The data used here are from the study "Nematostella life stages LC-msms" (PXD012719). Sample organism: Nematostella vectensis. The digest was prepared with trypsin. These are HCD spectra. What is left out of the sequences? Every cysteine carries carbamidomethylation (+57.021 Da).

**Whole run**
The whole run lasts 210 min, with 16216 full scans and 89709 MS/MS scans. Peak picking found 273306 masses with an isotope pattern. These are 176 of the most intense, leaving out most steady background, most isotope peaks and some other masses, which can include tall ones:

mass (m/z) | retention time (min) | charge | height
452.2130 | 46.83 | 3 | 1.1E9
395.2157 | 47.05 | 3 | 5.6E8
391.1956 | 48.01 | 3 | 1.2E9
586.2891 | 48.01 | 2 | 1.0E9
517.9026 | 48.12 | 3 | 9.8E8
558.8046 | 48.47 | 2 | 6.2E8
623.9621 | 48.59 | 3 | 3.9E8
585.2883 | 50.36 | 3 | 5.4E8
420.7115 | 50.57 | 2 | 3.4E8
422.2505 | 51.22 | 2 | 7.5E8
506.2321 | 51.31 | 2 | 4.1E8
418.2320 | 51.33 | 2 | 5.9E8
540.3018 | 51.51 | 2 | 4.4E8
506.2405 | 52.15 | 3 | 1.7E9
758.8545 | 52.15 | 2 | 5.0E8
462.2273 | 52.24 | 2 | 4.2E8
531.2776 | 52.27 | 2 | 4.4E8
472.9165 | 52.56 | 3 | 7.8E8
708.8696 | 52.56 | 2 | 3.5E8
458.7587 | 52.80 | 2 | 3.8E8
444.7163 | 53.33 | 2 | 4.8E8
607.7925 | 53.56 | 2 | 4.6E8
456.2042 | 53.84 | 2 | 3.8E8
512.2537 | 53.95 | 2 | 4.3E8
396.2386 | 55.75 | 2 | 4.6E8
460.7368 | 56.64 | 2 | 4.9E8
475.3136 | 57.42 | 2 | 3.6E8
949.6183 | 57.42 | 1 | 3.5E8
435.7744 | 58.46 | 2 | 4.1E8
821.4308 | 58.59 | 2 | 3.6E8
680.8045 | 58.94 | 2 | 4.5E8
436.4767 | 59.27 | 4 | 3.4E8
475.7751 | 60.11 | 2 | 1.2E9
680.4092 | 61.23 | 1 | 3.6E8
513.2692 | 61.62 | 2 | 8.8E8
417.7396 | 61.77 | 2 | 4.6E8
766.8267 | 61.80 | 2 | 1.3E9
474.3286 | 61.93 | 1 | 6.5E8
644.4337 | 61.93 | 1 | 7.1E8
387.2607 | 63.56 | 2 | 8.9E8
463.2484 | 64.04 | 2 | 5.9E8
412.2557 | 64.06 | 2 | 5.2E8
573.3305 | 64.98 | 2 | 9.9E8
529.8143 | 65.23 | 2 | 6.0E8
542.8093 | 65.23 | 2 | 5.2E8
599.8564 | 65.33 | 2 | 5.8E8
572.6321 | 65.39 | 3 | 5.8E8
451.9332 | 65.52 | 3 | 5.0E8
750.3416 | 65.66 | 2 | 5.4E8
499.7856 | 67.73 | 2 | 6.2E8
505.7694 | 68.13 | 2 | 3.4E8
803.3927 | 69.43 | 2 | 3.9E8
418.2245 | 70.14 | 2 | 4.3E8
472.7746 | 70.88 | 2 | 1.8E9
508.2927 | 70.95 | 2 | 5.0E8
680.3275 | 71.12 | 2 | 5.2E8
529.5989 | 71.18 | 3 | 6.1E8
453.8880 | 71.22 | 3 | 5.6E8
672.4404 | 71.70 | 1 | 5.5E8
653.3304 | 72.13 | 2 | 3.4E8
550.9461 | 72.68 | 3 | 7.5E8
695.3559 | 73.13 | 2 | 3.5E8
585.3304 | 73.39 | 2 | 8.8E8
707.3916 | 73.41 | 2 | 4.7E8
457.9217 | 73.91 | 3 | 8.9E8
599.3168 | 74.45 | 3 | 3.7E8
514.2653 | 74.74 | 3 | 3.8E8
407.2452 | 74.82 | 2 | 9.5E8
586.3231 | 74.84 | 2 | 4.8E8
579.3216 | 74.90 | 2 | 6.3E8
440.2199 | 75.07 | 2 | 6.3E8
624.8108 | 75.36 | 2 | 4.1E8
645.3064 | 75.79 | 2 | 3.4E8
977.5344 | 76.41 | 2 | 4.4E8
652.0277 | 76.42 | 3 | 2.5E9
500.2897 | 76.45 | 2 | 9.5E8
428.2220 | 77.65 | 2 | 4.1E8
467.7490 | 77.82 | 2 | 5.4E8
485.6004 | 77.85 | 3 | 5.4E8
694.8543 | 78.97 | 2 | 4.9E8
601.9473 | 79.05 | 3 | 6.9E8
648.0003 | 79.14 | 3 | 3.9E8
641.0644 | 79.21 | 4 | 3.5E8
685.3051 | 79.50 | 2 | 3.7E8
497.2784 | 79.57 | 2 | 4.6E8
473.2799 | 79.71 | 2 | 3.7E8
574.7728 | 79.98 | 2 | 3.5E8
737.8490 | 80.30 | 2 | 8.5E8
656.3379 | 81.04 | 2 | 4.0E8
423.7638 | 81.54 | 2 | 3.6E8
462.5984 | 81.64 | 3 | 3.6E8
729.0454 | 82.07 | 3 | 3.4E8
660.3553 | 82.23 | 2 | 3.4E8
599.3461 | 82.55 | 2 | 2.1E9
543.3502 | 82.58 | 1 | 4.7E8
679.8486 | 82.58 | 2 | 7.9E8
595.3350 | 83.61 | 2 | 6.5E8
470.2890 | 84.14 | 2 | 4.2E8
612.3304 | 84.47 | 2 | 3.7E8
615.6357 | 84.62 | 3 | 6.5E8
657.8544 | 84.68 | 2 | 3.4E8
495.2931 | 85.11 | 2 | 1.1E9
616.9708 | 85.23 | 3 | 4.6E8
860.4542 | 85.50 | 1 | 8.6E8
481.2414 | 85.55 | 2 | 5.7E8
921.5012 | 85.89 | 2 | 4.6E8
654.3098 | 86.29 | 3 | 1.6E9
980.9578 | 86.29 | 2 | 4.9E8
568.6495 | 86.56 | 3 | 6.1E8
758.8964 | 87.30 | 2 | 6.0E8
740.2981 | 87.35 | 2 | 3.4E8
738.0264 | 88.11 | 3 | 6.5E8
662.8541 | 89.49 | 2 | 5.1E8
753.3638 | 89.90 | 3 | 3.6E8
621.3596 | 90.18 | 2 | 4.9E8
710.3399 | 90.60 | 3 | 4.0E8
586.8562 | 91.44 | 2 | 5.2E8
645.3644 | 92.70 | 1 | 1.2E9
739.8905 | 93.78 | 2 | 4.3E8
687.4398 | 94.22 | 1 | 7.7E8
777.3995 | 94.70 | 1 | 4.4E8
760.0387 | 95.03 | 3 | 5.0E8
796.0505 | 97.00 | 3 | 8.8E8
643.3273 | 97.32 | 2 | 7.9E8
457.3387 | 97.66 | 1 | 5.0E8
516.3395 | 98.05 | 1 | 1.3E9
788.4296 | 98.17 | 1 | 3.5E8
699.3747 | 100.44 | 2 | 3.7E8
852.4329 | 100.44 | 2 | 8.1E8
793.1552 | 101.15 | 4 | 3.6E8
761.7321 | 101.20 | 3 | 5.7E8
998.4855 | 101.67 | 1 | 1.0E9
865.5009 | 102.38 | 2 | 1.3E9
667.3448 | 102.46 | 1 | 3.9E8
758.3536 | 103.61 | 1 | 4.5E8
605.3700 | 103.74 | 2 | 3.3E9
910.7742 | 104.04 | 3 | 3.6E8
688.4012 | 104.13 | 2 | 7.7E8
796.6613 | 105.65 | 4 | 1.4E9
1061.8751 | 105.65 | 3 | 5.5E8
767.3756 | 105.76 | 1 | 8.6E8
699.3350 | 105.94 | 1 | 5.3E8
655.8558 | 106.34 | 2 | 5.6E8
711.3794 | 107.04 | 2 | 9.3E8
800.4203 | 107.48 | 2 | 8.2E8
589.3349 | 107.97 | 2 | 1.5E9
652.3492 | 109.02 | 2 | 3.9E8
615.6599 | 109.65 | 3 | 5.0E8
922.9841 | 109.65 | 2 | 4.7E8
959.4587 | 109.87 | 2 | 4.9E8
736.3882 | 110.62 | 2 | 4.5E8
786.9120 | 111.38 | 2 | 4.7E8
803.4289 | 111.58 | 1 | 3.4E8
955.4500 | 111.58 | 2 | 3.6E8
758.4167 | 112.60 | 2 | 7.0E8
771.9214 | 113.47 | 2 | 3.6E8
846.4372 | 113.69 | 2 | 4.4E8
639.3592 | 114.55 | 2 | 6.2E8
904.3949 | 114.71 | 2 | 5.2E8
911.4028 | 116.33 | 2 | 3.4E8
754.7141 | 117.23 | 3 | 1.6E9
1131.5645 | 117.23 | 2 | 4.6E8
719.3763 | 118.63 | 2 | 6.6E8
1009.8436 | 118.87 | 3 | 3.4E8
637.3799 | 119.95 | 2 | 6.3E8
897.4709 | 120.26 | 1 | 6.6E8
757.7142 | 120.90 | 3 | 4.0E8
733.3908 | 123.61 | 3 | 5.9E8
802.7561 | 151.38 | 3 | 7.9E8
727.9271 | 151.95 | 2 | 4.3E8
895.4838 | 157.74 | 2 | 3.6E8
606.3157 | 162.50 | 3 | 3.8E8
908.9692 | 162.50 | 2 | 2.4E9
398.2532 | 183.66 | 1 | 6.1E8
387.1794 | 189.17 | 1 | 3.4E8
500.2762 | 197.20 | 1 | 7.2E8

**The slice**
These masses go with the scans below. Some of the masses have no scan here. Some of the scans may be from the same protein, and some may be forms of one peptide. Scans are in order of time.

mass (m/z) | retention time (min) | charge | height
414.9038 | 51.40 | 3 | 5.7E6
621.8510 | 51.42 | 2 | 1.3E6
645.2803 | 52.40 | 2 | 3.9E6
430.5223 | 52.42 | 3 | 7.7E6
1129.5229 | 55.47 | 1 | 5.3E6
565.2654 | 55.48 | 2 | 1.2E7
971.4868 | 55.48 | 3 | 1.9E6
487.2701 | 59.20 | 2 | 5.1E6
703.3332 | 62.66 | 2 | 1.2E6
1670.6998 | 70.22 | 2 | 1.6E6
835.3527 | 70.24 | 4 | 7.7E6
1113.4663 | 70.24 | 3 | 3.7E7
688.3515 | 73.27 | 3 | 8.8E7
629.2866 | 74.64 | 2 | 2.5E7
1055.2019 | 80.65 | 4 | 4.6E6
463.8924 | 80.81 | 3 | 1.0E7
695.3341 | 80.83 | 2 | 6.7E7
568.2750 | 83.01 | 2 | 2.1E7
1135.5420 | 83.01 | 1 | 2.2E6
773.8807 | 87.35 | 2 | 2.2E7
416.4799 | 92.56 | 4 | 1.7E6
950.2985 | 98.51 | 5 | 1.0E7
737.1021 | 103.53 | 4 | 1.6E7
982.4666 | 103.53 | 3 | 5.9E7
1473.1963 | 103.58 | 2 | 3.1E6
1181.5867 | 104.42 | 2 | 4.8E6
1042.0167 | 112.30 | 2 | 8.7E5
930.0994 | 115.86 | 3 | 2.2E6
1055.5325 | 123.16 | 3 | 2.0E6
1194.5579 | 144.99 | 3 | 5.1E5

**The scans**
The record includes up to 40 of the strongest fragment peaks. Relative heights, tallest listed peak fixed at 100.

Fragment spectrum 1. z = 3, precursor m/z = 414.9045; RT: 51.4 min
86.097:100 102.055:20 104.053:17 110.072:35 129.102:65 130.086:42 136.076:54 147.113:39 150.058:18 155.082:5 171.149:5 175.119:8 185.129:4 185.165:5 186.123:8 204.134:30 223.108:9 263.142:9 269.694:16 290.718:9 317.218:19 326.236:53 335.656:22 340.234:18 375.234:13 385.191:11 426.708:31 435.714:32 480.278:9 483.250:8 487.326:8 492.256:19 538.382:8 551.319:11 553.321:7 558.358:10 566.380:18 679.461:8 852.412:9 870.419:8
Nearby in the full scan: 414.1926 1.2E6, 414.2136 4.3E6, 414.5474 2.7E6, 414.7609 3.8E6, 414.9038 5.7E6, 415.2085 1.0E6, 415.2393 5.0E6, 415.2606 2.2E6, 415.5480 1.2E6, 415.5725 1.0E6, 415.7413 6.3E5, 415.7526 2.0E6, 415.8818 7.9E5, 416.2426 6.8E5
Assignments: 147.11: y1, 553.32: y9++, 335.66: b5++, 385.19: b6++, 870.42: b7, 435.71: b7++, 492.26: b8++, 129.10: y1-H2O, 130.09: y1-NH3, 852.41: b7-H2O, 426.71: b7-H2O++, 483.25: b8-H2O++, 86.10: imm(L/I), 110.07: imm(H)
Suggested sequence: HFRNDVTLLK
Estimated confidence: 90%
Lower-ranked matches: nothing close

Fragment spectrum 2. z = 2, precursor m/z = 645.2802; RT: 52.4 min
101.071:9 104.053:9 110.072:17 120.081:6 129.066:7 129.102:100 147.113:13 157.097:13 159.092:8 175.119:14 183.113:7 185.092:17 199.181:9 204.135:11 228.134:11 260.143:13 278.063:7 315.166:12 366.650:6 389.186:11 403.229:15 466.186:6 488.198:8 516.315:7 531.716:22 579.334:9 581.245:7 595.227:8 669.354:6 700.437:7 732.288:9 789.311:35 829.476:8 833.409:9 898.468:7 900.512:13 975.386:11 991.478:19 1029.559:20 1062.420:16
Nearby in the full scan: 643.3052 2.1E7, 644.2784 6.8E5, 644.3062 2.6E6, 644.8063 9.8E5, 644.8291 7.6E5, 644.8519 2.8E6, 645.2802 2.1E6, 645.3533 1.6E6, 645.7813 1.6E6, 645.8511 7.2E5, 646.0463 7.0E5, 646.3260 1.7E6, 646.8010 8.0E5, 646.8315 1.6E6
Assignments: 175.12: y1, 466.19: y3, 595.23: y4, 732.29: y5, 366.65: y5++, 789.31: y6, 975.39: y7, 488.20: y7++, 1062.42: y8, 531.72: y8++, 581.25: y9++, 129.07: b2, 228.13: b3, 315.17: b4, 101.07: a2, 104.05: imm(M), 110.07: imm(H), 159.09: imm(W)
Suggested sequence: GAVSWGHEMCR
Estimated confidence: 99%
Lower-ranked matches: nothing close

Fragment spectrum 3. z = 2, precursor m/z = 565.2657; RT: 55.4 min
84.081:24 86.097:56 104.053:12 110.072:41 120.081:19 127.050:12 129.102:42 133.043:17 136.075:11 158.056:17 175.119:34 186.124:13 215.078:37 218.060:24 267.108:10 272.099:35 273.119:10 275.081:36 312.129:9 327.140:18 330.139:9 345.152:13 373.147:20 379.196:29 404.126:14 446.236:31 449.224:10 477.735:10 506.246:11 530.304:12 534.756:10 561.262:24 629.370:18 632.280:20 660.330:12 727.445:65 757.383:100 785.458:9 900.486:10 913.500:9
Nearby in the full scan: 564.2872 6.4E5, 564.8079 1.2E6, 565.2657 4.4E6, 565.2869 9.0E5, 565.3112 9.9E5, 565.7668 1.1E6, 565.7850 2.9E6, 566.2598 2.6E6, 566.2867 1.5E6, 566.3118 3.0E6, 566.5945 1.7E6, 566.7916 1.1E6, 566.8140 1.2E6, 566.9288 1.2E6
Assignments: 175.12: y1, 446.24: y4, 561.26: y5, 660.33: y6, 757.38: y7, 379.20: y7++, 158.06: b2, 215.08: b3, 272.10: b4, 373.15: b5, 273.12: y2-NH3, 449.22: y9-H2O++, 477.74: y10-H2O++, 506.25: y11-H2O++, 345.15: a5
Suggested sequence: [Carbamyl]-GGGGTPVDGVDR
Estimated confidence: 90%
Lower-ranked matches: nothing close

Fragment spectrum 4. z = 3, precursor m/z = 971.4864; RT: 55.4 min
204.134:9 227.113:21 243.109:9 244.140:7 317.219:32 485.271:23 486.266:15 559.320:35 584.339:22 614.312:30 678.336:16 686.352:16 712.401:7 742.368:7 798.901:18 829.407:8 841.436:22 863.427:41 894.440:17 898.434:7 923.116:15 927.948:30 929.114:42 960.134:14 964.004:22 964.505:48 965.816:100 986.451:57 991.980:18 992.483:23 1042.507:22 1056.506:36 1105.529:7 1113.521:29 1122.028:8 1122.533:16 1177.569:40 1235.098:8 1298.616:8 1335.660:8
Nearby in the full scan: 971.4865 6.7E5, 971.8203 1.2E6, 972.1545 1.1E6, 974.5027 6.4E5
Assignments: -
Suggested sequence: not identified

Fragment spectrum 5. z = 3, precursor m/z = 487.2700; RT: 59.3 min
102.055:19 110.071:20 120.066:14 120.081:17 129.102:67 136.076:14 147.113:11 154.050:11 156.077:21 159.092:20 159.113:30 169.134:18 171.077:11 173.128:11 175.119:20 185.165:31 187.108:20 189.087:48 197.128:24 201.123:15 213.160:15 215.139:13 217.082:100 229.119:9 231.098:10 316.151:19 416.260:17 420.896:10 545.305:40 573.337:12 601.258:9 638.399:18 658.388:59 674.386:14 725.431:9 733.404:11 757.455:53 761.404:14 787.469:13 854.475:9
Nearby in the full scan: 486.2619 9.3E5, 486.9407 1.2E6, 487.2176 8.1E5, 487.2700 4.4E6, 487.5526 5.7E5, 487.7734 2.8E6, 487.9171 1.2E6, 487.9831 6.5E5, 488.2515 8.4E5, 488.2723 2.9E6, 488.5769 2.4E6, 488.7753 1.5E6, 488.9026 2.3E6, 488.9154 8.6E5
Assignments: -
Suggested sequence: none found

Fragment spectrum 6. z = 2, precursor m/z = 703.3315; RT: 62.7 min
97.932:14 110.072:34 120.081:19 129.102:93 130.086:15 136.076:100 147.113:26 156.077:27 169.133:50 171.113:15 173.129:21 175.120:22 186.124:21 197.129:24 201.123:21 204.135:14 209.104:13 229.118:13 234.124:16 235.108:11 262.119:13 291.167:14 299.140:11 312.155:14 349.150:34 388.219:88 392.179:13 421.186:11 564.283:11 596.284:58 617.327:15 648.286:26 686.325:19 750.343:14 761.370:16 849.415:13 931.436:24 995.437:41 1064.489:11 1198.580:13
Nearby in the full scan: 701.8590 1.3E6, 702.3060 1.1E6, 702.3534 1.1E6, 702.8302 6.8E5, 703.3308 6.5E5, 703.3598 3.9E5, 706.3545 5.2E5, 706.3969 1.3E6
Assignments: 175.12: y1, 648.29: y6, 761.37: y7, 995.44: y9, 596.28: y11++, 312.16: b3, 931.44: y9-CH4SO, 564.28: y11-CH4SO++
Suggested sequence: VDPVSM[Oxidation]ICAGGQR
Estimated confidence: 99%
Lower-ranked matches: nothing close

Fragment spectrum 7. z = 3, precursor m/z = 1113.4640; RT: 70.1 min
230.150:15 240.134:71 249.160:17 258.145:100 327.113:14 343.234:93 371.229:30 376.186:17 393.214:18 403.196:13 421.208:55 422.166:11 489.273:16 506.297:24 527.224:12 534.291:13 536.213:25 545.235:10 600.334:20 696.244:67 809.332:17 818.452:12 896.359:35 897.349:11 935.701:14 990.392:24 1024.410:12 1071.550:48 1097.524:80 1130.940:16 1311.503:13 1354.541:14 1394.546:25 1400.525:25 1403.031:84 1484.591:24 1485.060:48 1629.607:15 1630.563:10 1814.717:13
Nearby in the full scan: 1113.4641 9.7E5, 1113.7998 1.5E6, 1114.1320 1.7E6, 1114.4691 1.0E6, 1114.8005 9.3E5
Assignments: 422.17: y3, 536.21: y4, 696.24: y5, 809.33: y6, 896.36: y7, 1024.41: y8, 1400.53: y11, 1629.61: y13, 1814.72: y15, 1130.94: y19++, 1354.54: y23++, 1403.03: y24++, 1484.59: y25++, 258.15: b3, 371.23: b4, 534.29: b5, 1394.55: y24-NH3++, 240.13: b3-H2O, 230.15: a3, 343.23: a4, 506.30: a5, 421.21: int SGIY, 545.24: int PSCSI
Suggested sequence: ISGIYPSCSITCNAGKNDSCEQSICNCDK
Estimated confidence: 99%
Lower-ranked matches: nothing close

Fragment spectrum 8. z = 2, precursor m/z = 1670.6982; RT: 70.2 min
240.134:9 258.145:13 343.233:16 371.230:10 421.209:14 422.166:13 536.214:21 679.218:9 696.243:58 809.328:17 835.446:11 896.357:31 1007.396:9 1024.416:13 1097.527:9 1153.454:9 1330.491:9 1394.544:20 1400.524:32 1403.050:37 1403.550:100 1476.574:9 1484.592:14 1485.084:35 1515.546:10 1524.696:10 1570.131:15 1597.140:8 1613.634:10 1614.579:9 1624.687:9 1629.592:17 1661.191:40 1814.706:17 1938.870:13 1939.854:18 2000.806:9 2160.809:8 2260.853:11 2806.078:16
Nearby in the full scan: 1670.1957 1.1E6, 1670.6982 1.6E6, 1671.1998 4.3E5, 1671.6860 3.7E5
Assignments: 422.17: y3, 536.21: y4, 696.24: y5, 809.33: y6, 896.36: y7, 1024.42: y8, 1153.45: y9, 1400.52: y11, 1515.55: y12, 1629.59: y13, 1814.71: y15, 2160.81: y18, 2806.08: y24, 1403.55: y24++, 1485.08: y25++, 1570.13: y27++, 1613.63: y28++, 258.15: b3, 371.23: b4, 1939.85: b18, 1597.14: b28++, 679.22: y5-NH3, 1007.40: y8-NH3, 1394.54: y24-H2O++, 1476.57: y25-NH3++, 240.13: b3-H2O, 343.23: a4, 1661.19: p-H2O++, 421.21: int SGIY
Suggested sequence: ISGIYPSCSITCN[Deamidated]AGKNDSCEQSICNCDK isolated at M+1
Estimated confidence: 80%
Lower-ranked matches: ISGIYPSCSITCNAGKNDSCEQSICNCDK isolated at M+2, probability 5%
The extra dalton could be deamidation or an isotope peak.

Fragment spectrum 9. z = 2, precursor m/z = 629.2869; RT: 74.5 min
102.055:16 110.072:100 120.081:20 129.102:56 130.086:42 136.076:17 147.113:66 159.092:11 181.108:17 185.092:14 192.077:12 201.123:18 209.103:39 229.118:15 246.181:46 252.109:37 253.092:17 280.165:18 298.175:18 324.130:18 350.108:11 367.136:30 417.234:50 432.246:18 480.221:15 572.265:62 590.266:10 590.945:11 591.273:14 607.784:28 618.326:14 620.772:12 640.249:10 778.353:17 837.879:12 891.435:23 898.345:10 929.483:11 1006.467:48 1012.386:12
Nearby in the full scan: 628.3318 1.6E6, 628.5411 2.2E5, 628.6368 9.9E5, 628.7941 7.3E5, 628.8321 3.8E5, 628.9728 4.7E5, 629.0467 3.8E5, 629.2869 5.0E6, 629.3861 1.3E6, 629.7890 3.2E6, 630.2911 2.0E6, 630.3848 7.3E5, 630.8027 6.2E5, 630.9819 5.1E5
Assignments: 147.11: y1, 246.18: y2, 432.25: y4, 618.33: y5, 778.35: y6, 891.44: y7, 1006.47: y8, 572.27: y9++, 252.11: b2, 367.14: b3, 480.22: b4, 640.25: b5, 1012.39: b8, 129.10: y1-H2O, 130.09: y1-NH3, 620.77: p-NH3++, 201.12: int DL-CO, 229.12: int DL, 253.09: int HD, 102.06: imm(E), 110.07: imm(H), 159.09: imm(W)
Suggested sequence: [Carbamyl]-AHDLCWGEVK
Estimated confidence: 90%
Lower-ranked matches: nothing close

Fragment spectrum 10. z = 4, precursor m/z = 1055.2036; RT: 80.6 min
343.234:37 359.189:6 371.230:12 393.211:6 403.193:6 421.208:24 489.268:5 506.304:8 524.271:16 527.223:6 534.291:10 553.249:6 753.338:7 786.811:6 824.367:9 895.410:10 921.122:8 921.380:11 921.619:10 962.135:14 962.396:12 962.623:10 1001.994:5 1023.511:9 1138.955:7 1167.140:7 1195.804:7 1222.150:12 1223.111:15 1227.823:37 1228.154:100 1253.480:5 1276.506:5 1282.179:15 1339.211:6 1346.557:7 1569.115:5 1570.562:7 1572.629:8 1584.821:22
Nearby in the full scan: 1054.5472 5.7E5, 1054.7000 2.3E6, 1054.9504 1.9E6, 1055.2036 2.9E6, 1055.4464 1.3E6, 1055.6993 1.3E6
Assignments: 553.25: y4, 753.34: y6, 824.37: y7, 895.41: y8, 1023.51: y9, 1572.63: y13, 786.81: y13++, 1138.96: y19++, 1253.48: y21++, 921.38: y24+++, 1569.12: y27++, 1227.82: y32+++, 1282.18: y33+++, 371.23: b4, 534.29: b5, 343.23: a4, 421.21: int SGIY, 1228.15: y32+++ iso1
Suggested sequence: ISGIYPSCSITCNAGKNDSCEQSICNCDKAAAECFAR isolated at M+3
Estimated confidence: 85%
Lower-ranked matches: nothing close

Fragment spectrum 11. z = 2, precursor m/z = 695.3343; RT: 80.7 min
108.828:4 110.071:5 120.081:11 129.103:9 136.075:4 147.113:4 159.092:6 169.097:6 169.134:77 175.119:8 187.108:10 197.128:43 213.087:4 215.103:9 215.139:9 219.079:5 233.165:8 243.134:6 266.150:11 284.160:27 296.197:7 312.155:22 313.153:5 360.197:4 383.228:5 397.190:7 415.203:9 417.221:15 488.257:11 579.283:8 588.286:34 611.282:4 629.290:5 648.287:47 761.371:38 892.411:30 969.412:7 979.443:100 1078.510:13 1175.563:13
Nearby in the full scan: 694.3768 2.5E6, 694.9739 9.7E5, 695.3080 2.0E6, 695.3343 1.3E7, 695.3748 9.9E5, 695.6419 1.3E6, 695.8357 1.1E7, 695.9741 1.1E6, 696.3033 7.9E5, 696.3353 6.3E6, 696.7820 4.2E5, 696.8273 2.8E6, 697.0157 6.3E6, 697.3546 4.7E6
Compared with scan 6, the neutral mass is about 15.99 Da lighter. Shared peaks include scan 6's b3, y1, y6 and y7. Shifted by that mass, divided by the ion's charge: scan 6's y9 to 979.44, y11++ to 588.29.
Assignments: 175.12: y1, 360.20: y3, 417.22: y4, 488.26: y5, 648.29: y6, 761.37: y7, 892.41: y8, 979.44: y9, 1078.51: y10, 1175.56: y11, 588.29: y11++, 215.10: b2, 312.16: b3, 629.29: b6, 579.28: y11-H2O++, 611.28: b6-H2O, 187.11: a2, 284.16: a3, 169.13: int PV-CO, 197.13: int PV, 213.09: int DP, 219.08: int SM, 415.20: int PVSM
Suggested sequence: VDPVSMICAGGQR
Estimated confidence: 99%
Lower-ranked matches: nothing close

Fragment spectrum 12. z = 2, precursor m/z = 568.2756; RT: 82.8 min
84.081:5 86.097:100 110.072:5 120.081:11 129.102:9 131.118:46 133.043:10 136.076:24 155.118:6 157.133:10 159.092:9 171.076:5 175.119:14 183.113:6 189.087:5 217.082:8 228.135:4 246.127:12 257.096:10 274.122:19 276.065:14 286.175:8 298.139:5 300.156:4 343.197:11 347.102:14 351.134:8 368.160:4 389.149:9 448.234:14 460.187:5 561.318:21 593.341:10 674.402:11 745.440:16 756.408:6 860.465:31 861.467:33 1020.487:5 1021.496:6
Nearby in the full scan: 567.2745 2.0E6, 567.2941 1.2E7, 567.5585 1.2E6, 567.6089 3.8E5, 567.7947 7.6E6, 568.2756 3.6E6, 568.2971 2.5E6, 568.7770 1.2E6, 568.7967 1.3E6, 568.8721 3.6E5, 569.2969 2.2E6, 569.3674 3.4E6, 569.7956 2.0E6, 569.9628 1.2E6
Assignments: 175.12: y1, 593.34: y5, 756.41: y6, 217.08: b2, 189.09: a2, 120.08: imm(F), 136.08: imm(Y)
Suggested sequence: TDYYTVFAR
Estimated confidence: 90%
Lower-ranked matches: nothing close

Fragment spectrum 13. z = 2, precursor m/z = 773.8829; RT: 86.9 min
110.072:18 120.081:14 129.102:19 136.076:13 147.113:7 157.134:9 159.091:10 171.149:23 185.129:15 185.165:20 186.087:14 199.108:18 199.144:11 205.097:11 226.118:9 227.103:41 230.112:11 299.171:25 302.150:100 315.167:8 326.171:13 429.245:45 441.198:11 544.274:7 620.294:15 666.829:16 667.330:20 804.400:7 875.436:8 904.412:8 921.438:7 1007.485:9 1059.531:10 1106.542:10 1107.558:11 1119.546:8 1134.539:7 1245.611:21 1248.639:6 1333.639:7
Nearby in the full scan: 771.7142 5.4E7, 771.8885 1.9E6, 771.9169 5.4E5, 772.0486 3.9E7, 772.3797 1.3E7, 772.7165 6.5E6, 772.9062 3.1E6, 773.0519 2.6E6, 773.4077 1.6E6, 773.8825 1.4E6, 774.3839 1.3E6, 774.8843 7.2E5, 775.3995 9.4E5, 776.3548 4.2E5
Assignments: 205.10: y1, 302.15: y2, 921.44: y7, 199.14: b2, 1059.53: b11, 1245.61: b12, 904.41: y7-NH3, 171.15: a2, 620.29: int PQHAW, 110.07: imm(H), 159.09: imm(W)
Suggested sequence: VVNGANAPQHAWPW
Estimated confidence: 85%
Lower-ranked matches: nothing close

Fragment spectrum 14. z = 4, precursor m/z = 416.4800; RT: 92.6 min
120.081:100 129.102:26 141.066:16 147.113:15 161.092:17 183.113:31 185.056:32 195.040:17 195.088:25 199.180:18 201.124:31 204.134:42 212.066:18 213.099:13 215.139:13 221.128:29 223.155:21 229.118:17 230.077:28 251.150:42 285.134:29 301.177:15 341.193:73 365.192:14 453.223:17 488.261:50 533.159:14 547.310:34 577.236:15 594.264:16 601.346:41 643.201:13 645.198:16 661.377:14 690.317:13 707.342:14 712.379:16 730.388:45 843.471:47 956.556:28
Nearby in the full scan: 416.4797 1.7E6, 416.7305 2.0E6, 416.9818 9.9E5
Assignments: 147.11: y1, 204.13: y2, 341.19: y3, 488.26: y4, 601.35: y5, 301.18: y5++, 730.39: y6, 843.47: y7, 956.56: y8, 547.31: y9++, 229.12: b2, 707.34: b6, 129.10: y1-H2O, 712.38: y6-H2O, 690.32: b6-NH3, 195.09: int HG, 223.16: int LH-CO, 230.08: int DN, 251.15: int LH, 285.13: int FH, 365.19: int NLH, 120.08: imm(F)
Suggested sequence: LDNNLHILELFHGK
Estimated confidence: 99%
Lower-ranked matches: nothing close

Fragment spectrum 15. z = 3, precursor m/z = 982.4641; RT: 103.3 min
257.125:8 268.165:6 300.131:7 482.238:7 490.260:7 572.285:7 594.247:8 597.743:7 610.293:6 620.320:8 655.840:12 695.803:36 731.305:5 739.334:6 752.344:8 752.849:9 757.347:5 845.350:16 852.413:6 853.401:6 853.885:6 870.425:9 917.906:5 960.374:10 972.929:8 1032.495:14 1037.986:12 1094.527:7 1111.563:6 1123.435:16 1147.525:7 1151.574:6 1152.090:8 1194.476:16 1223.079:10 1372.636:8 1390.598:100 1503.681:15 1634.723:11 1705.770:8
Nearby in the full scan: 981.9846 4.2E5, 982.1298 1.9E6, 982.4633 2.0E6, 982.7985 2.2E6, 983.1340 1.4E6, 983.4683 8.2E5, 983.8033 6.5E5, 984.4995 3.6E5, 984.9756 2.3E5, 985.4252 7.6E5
Assignments: 594.25: y4, 731.31: y5, 845.35: y6, 960.37: y7, 1123.44: y8, 1194.48: y9, 597.74: y9++, 1390.60: y11, 695.80: y11++, 1503.68: y12, 752.34: y12++, 1634.72: y13, 1705.77: y14, 1037.99: y17++, 1094.53: y18++, 1223.08: y21++, 1372.64: y25++, 757.35: b9, 870.43: b10, 1111.56: b12, 972.93: y16-NH3++, 482.24: b6-H2O, 610.29: b8-H2O, 739.33: b9-H2O, 852.41: b10-H2O, 257.13: int QQ, 268.17: int PVA, 300.13: int GGGQ, 752.85: y12++ iso1
Suggested sequence: TVGGGQGAEILQQAMLPVAYDNHCMQR isolated at M+1
Estimated confidence: 99%
Lower-ranked matches: nothing close

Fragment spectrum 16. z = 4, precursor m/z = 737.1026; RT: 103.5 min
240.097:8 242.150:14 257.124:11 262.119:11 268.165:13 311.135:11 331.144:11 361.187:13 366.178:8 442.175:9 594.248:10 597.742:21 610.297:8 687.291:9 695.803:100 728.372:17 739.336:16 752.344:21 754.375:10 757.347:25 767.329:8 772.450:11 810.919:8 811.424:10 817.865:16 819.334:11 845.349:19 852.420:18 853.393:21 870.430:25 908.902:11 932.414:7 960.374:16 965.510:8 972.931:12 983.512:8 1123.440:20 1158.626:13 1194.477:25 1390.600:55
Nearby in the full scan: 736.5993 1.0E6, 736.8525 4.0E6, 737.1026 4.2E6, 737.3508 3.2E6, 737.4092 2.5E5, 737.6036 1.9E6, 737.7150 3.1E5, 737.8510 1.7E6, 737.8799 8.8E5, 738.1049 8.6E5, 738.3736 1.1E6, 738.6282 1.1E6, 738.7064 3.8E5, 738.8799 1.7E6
Assignments: 594.25: y4, 845.35: y6, 960.37: y7, 1123.44: y8, 1194.48: y9, 597.74: y9++, 1390.60: y11, 695.80: y11++, 752.34: y12++, 817.87: y13++, 757.35: b9, 870.43: b10, 983.51: b11, 687.29: y11-NH3++, 908.90: y15-NH3++, 972.93: y16-NH3++, 610.30: b8-H2O, 739.34: b9-H2O, 852.42: b10-H2O, 965.51: b11-H2O, 242.15: int LQ, 257.12: int QQ, 268.17: int PVA, 331.14: int QAM
Suggested sequence: TVGGGQGAEILQQAMLPVAYDNHCMQR isolated at M+1
Estimated confidence: 90%
Lower-ranked matches: nothing close

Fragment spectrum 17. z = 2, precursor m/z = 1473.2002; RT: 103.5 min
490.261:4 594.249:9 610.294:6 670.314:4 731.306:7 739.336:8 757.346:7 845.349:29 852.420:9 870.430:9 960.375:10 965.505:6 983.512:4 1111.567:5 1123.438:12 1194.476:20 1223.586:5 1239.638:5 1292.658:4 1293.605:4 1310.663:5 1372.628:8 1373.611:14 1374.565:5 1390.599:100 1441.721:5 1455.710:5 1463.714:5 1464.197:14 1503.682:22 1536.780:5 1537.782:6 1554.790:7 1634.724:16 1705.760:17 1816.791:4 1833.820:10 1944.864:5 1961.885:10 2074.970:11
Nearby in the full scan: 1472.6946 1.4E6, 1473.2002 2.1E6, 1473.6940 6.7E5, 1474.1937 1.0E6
Assignments: 594.25: y4, 731.31: y5, 845.35: y6, 960.38: y7, 1123.44: y8, 1194.48: y9, 1390.60: y11, 1503.68: y12, 1634.72: y13, 1705.76: y14, 1833.82: y15, 1961.89: y16, 2074.97: y17, 1372.63: y25++, 757.35: b9, 870.43: b10, 983.51: b11, 1111.57: b12, 1239.64: b13, 1310.66: b14, 1441.72: b15, 1554.79: b16, 1816.79: y15-NH3, 1944.86: y16-NH3, 610.29: b8-H2O, 739.34: b9-H2O, 852.42: b10-H2O, 965.51: b11-H2O, 1292.66: b14-H2O, 1536.78: b16-H2O, 1537.78: b16-H2O iso1
Suggested sequence: TVGGGQGAEILQQAMLPVAYDNHCMQR isolated at M+1
Estimated confidence: 99%
Lower-ranked matches: nothing close

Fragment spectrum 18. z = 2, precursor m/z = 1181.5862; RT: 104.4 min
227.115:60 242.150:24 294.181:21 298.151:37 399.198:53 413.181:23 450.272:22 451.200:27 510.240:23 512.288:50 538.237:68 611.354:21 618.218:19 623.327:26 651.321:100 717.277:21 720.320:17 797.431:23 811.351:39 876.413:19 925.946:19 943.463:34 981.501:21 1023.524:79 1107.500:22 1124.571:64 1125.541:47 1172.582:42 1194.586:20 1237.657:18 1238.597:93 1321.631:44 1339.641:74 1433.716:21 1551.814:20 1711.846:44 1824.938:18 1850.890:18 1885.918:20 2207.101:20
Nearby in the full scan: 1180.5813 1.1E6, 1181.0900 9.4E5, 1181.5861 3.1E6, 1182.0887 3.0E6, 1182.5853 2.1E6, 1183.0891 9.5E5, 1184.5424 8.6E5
Assignments: 227.12: y2, 298.15: y3, 399.20: y4, 512.29: y5, 611.35: y6, 797.43: y7, 1023.52: y9, 1124.57: y10, 1237.66: y11, 1551.81: y15, 1711.85: y16, 1824.94: y17, 981.50: y18++, 538.24: b5, 651.32: b6, 811.35: b7, 1238.60: b12, 1339.64: b13, 876.41: b16++, 1850.89: b17, 925.95: b17++, 2207.10: b21, 1107.50: b11-H2O, 1321.63: b13-H2O, 510.24: a5, 623.33: a6, 1172.58: p-H2O++, 413.18: int PEW
Suggested sequence: TNGQHICGGSLITPEWVLTAAH
Estimated confidence: 99%
Lower-ranked matches: nothing close

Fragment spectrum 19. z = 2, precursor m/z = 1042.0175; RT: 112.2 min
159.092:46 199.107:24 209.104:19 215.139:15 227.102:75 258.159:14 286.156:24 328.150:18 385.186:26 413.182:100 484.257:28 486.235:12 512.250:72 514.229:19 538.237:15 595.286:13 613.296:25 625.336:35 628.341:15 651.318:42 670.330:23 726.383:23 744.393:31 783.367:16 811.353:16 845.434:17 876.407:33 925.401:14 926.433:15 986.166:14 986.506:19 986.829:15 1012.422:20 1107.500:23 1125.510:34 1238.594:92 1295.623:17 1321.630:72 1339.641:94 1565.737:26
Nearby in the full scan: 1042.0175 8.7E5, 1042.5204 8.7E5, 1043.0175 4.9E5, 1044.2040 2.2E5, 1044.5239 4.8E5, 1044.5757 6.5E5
Compared with scan 18, this peptide measures about 279.14 Da lighter. The peaks in common include scan 18's b5, b6, b7, b12, b13 and b16++. Shifted by that mass: scan 18's y9 to 744.39 (y6 here), y10 to 845.43 (y7 here).
Assignments: 744.39: y6, 845.43: y7, 538.24: b5, 651.32: b6, 811.35: b7, 925.40: b9, 1012.42: b10, 1125.51: b11, 1238.59: b12, 1339.64: b13, 670.33: b13++, 1565.74: b15, 783.37: b15++, 876.41: b16++, 215.14: y2-H2O, 726.38: y6-H2O, 1107.50: b11-H2O, 1321.63: b13-H2O, 199.11: int TP, 227.10: int PE, 258.16: int WV-CO, 286.16: int WV, 328.15: int TPE, 413.18: int PEW, 512.25: int PEWV, 514.23: int TPEW, 625.34: int PEWVL, 159.09: imm(W)
Suggested sequence: TNGQHICGGSLITPEWVLT
Estimated confidence: 99%
Lower-ranked matches: nothing close

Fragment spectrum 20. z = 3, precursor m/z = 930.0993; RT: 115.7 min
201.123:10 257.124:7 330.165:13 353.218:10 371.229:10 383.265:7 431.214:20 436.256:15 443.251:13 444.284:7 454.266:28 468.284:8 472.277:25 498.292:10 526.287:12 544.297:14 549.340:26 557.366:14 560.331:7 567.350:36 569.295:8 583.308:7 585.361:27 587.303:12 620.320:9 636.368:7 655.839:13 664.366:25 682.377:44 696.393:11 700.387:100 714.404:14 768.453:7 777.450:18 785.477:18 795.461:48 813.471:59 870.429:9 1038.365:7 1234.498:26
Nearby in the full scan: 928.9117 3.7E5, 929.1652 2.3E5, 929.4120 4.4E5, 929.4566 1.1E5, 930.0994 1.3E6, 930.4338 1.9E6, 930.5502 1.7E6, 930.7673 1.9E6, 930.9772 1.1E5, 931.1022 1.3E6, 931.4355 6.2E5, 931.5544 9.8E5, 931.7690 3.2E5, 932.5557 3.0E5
Assignments: 1038.37: y8, 1234.50: y10, 201.12: b2, 870.43: b10
Suggested sequence: TVGGGQGAEILQQAMLPVAYDNHCMQ
Estimated confidence: 60%
Lower-ranked matches: nothing close

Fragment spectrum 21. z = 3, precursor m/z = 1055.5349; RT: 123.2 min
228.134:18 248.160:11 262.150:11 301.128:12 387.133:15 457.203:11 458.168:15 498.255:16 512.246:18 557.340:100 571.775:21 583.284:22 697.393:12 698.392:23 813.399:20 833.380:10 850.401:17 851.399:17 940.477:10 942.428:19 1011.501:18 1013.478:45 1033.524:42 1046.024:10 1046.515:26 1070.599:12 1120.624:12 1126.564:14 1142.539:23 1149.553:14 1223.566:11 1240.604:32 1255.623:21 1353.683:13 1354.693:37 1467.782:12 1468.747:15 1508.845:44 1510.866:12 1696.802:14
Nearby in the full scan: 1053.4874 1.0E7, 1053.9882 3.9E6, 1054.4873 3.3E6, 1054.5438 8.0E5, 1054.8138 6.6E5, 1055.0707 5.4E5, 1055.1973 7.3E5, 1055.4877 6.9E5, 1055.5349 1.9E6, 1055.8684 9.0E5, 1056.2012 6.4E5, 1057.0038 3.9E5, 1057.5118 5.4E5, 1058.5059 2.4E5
Assignments: 248.16: y2, 498.26: y4, 813.40: y7, 1013.48: y9, 1126.56: y10, 1240.60: y11, 1353.68: y12, 1696.80: y15, 1011.50: b9, 1142.54: b10, 571.78: b10++, 1255.62: b11, 1354.69: b12, 1467.78: b13, 457.20: int LNND
Suggested sequence: ILHSNQFGNMLVLNNDINLAESDLSYTK isolated at M+1
Estimated confidence: 90%
Lower-ranked matches: nothing close

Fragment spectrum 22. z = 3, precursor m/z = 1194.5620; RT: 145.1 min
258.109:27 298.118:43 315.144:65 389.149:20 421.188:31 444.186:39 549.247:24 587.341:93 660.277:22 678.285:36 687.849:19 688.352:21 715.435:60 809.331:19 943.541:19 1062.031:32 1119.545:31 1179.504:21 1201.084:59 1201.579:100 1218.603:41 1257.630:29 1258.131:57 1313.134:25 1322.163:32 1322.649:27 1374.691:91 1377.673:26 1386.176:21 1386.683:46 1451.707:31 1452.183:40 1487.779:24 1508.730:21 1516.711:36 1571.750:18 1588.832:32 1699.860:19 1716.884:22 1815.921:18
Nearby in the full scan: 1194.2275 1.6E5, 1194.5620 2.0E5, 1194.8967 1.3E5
Assignments: 587.34: y5, 715.44: y6, 943.54: y8, 1218.60: y10, 1374.69: y12, 687.85: y12++, 1487.78: y13, 1588.83: y14, 1716.88: y15, 1815.92: y16, 1062.03: y19++, 1119.55: y20++, 1201.08: y21++, 1257.63: y22++, 1386.18: y24++, 1451.71: y25++, 421.19: b3, 549.25: b4, 678.29: b5, 809.33: b6, 1179.50: b9, 1201.58: y10-NH3, 1699.86: y15-NH3, 1313.13: y23-NH3++, 1377.67: y24-NH3++, 1571.75: y27-NH3++, 660.28: b5-H2O, 258.11: int QE, 315.14: int WQ, 389.15: int QEM, 444.19: int WQE, 688.35: y12++ iso1, 1258.13: y22++ iso1, 1386.68: y24++ iso1
Suggested sequence: SFWQEMEQLYDSGYVQTLGVCDLDKPTLEK isolated at M+2
Estimated confidence: 90%
Lower-ranked matches: SFWQEMEQ[Deamidated]LYDSGYVQTLGVCDLDKPTLEK isolated at M+1, probability 5%
The extra dalton could be deamidation or an isotope peak.

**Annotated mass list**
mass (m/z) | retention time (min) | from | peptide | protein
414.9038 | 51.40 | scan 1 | HFRNDVTLLK | Peptidase S1 domain-containing protein (A7S377)
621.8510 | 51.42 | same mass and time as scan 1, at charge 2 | HFRNDVTLLK | Peptidase S1 domain-containing protein (A7S377)
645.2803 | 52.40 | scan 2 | GAVSWGHEMCR | Peptidase S1 domain-containing protein (A7S377)
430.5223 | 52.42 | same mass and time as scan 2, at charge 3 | GAVSWGHEMCR | Peptidase S1 domain-containing protein (A7S377)
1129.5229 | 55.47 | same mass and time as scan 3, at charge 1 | [Carbamyl]-GGGGTPVDGVDR | Phospholipase A2-like central domain-containing protein (A7RYD7)
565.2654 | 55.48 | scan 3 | [Carbamyl]-GGGGTPVDGVDR | Phospholipase A2-like central domain-containing protein (A7RYD7)
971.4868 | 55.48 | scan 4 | unlabelled | -
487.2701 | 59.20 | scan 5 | unlabelled | -
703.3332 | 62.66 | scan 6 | VDPVSM[Oxidation]ICAGGQR | Peptidase S1 domain-containing protein (A7S377)
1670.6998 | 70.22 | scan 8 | ISGIYPSCSITCN[Deamidated]AGKNDSCEQSICNCDK isolated at M+1 (uncertain) | Phospholipase A2-like central domain-containing protein (A7RYD7)
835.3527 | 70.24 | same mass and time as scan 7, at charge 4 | ISGIYPSCSITCNAGKNDSCEQSICNCDK | Phospholipase A2-like central domain-containing protein (A7RYD7)
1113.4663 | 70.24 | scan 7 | ISGIYPSCSITCNAGKNDSCEQSICNCDK | Phospholipase A2-like central domain-containing protein (A7RYD7)
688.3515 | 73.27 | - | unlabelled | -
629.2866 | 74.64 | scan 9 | [Carbamyl]-AHDLCWGEVK | Phospholipase A2-like central domain-containing protein (A7RYD7)
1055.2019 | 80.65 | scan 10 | ISGIYPSCSITCNAGKNDSCEQSICNCDKAAAECFAR isolated at M+3 | Phospholipase A2-like central domain-containing protein (A7RYD7)
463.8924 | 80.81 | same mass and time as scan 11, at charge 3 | VDPVSMICAGGQR | Peptidase S1 domain-containing protein (A7S377)
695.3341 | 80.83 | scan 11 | VDPVSMICAGGQR | Peptidase S1 domain-containing protein (A7S377)
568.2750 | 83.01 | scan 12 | TDYYTVFAR | Peptidase S1 domain-containing protein (A7S377)
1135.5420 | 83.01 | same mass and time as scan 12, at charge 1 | TDYYTVFAR | Peptidase S1 domain-containing protein (A7S377)
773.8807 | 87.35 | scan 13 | VVNGANAPQHAWPW | Peptidase S1 domain-containing protein (A7S377)
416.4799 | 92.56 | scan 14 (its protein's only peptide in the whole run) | LDNNLHILELFHGK | Threonine synthase-like 2 (A7SFD7) (rests on one peptide)
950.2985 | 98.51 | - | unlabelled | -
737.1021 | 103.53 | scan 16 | TVGGGQGAEILQQAMLPVAYDNHCMQR isolated at M+1 | Peptidase S1 domain-containing protein (A7S377)
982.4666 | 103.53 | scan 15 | TVGGGQGAEILQQAMLPVAYDNHCMQR isolated at M+1 | Peptidase S1 domain-containing protein (A7S377)
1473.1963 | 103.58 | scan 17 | TVGGGQGAEILQQAMLPVAYDNHCMQR isolated at M+1 | Peptidase S1 domain-containing protein (A7S377)
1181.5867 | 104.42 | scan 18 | TNGQHICGGSLITPEWVLTAAH | Peptidase S1 domain-containing protein (A7S377)
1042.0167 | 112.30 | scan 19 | TNGQHICGGSLITPEWVLT | Peptidase S1 domain-containing protein (A7S377)
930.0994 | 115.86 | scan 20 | TVGGGQGAEILQQAMLPVAYDNHCMQ (uncertain) | Peptidase S1 domain-containing protein (A7S377), if the peptide is right
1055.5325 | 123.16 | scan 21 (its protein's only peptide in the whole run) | ILHSNQFGNMLVLNNDINLAESDLSYTK isolated at M+1 | PABS domain-containing protein (A7RV37) (rests on one peptide)
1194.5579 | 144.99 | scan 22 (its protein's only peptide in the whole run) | SFWQEMEQLYDSGYVQTLGVCDLDKPTLEK isolated at M+2 | GCS light chain (A7RWF3) (rests on one peptide)

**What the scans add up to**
- Scans 1, 2, 6, 11, 12, 13, 15, 16, 17, 18 and 19: 8 peptides of Peptidase S1 domain-containing protein (NEMVEDRAFT_v1g26281, A7S377). These scans cover residues 2-15, 21-42, 67-76, 113-139, 146-158 and 183-202 of its 210 residues. Scan 20 may belong here too.
- Scans 3, 7, 8, 9 and 10: 4 peptides of Phospholipase A2-like central domain-containing protein (NEMVEDRAFT_v1g39271, A7RYD7). These scans cover residues 27-38, 42-51 and 64-100 of its 107 residues.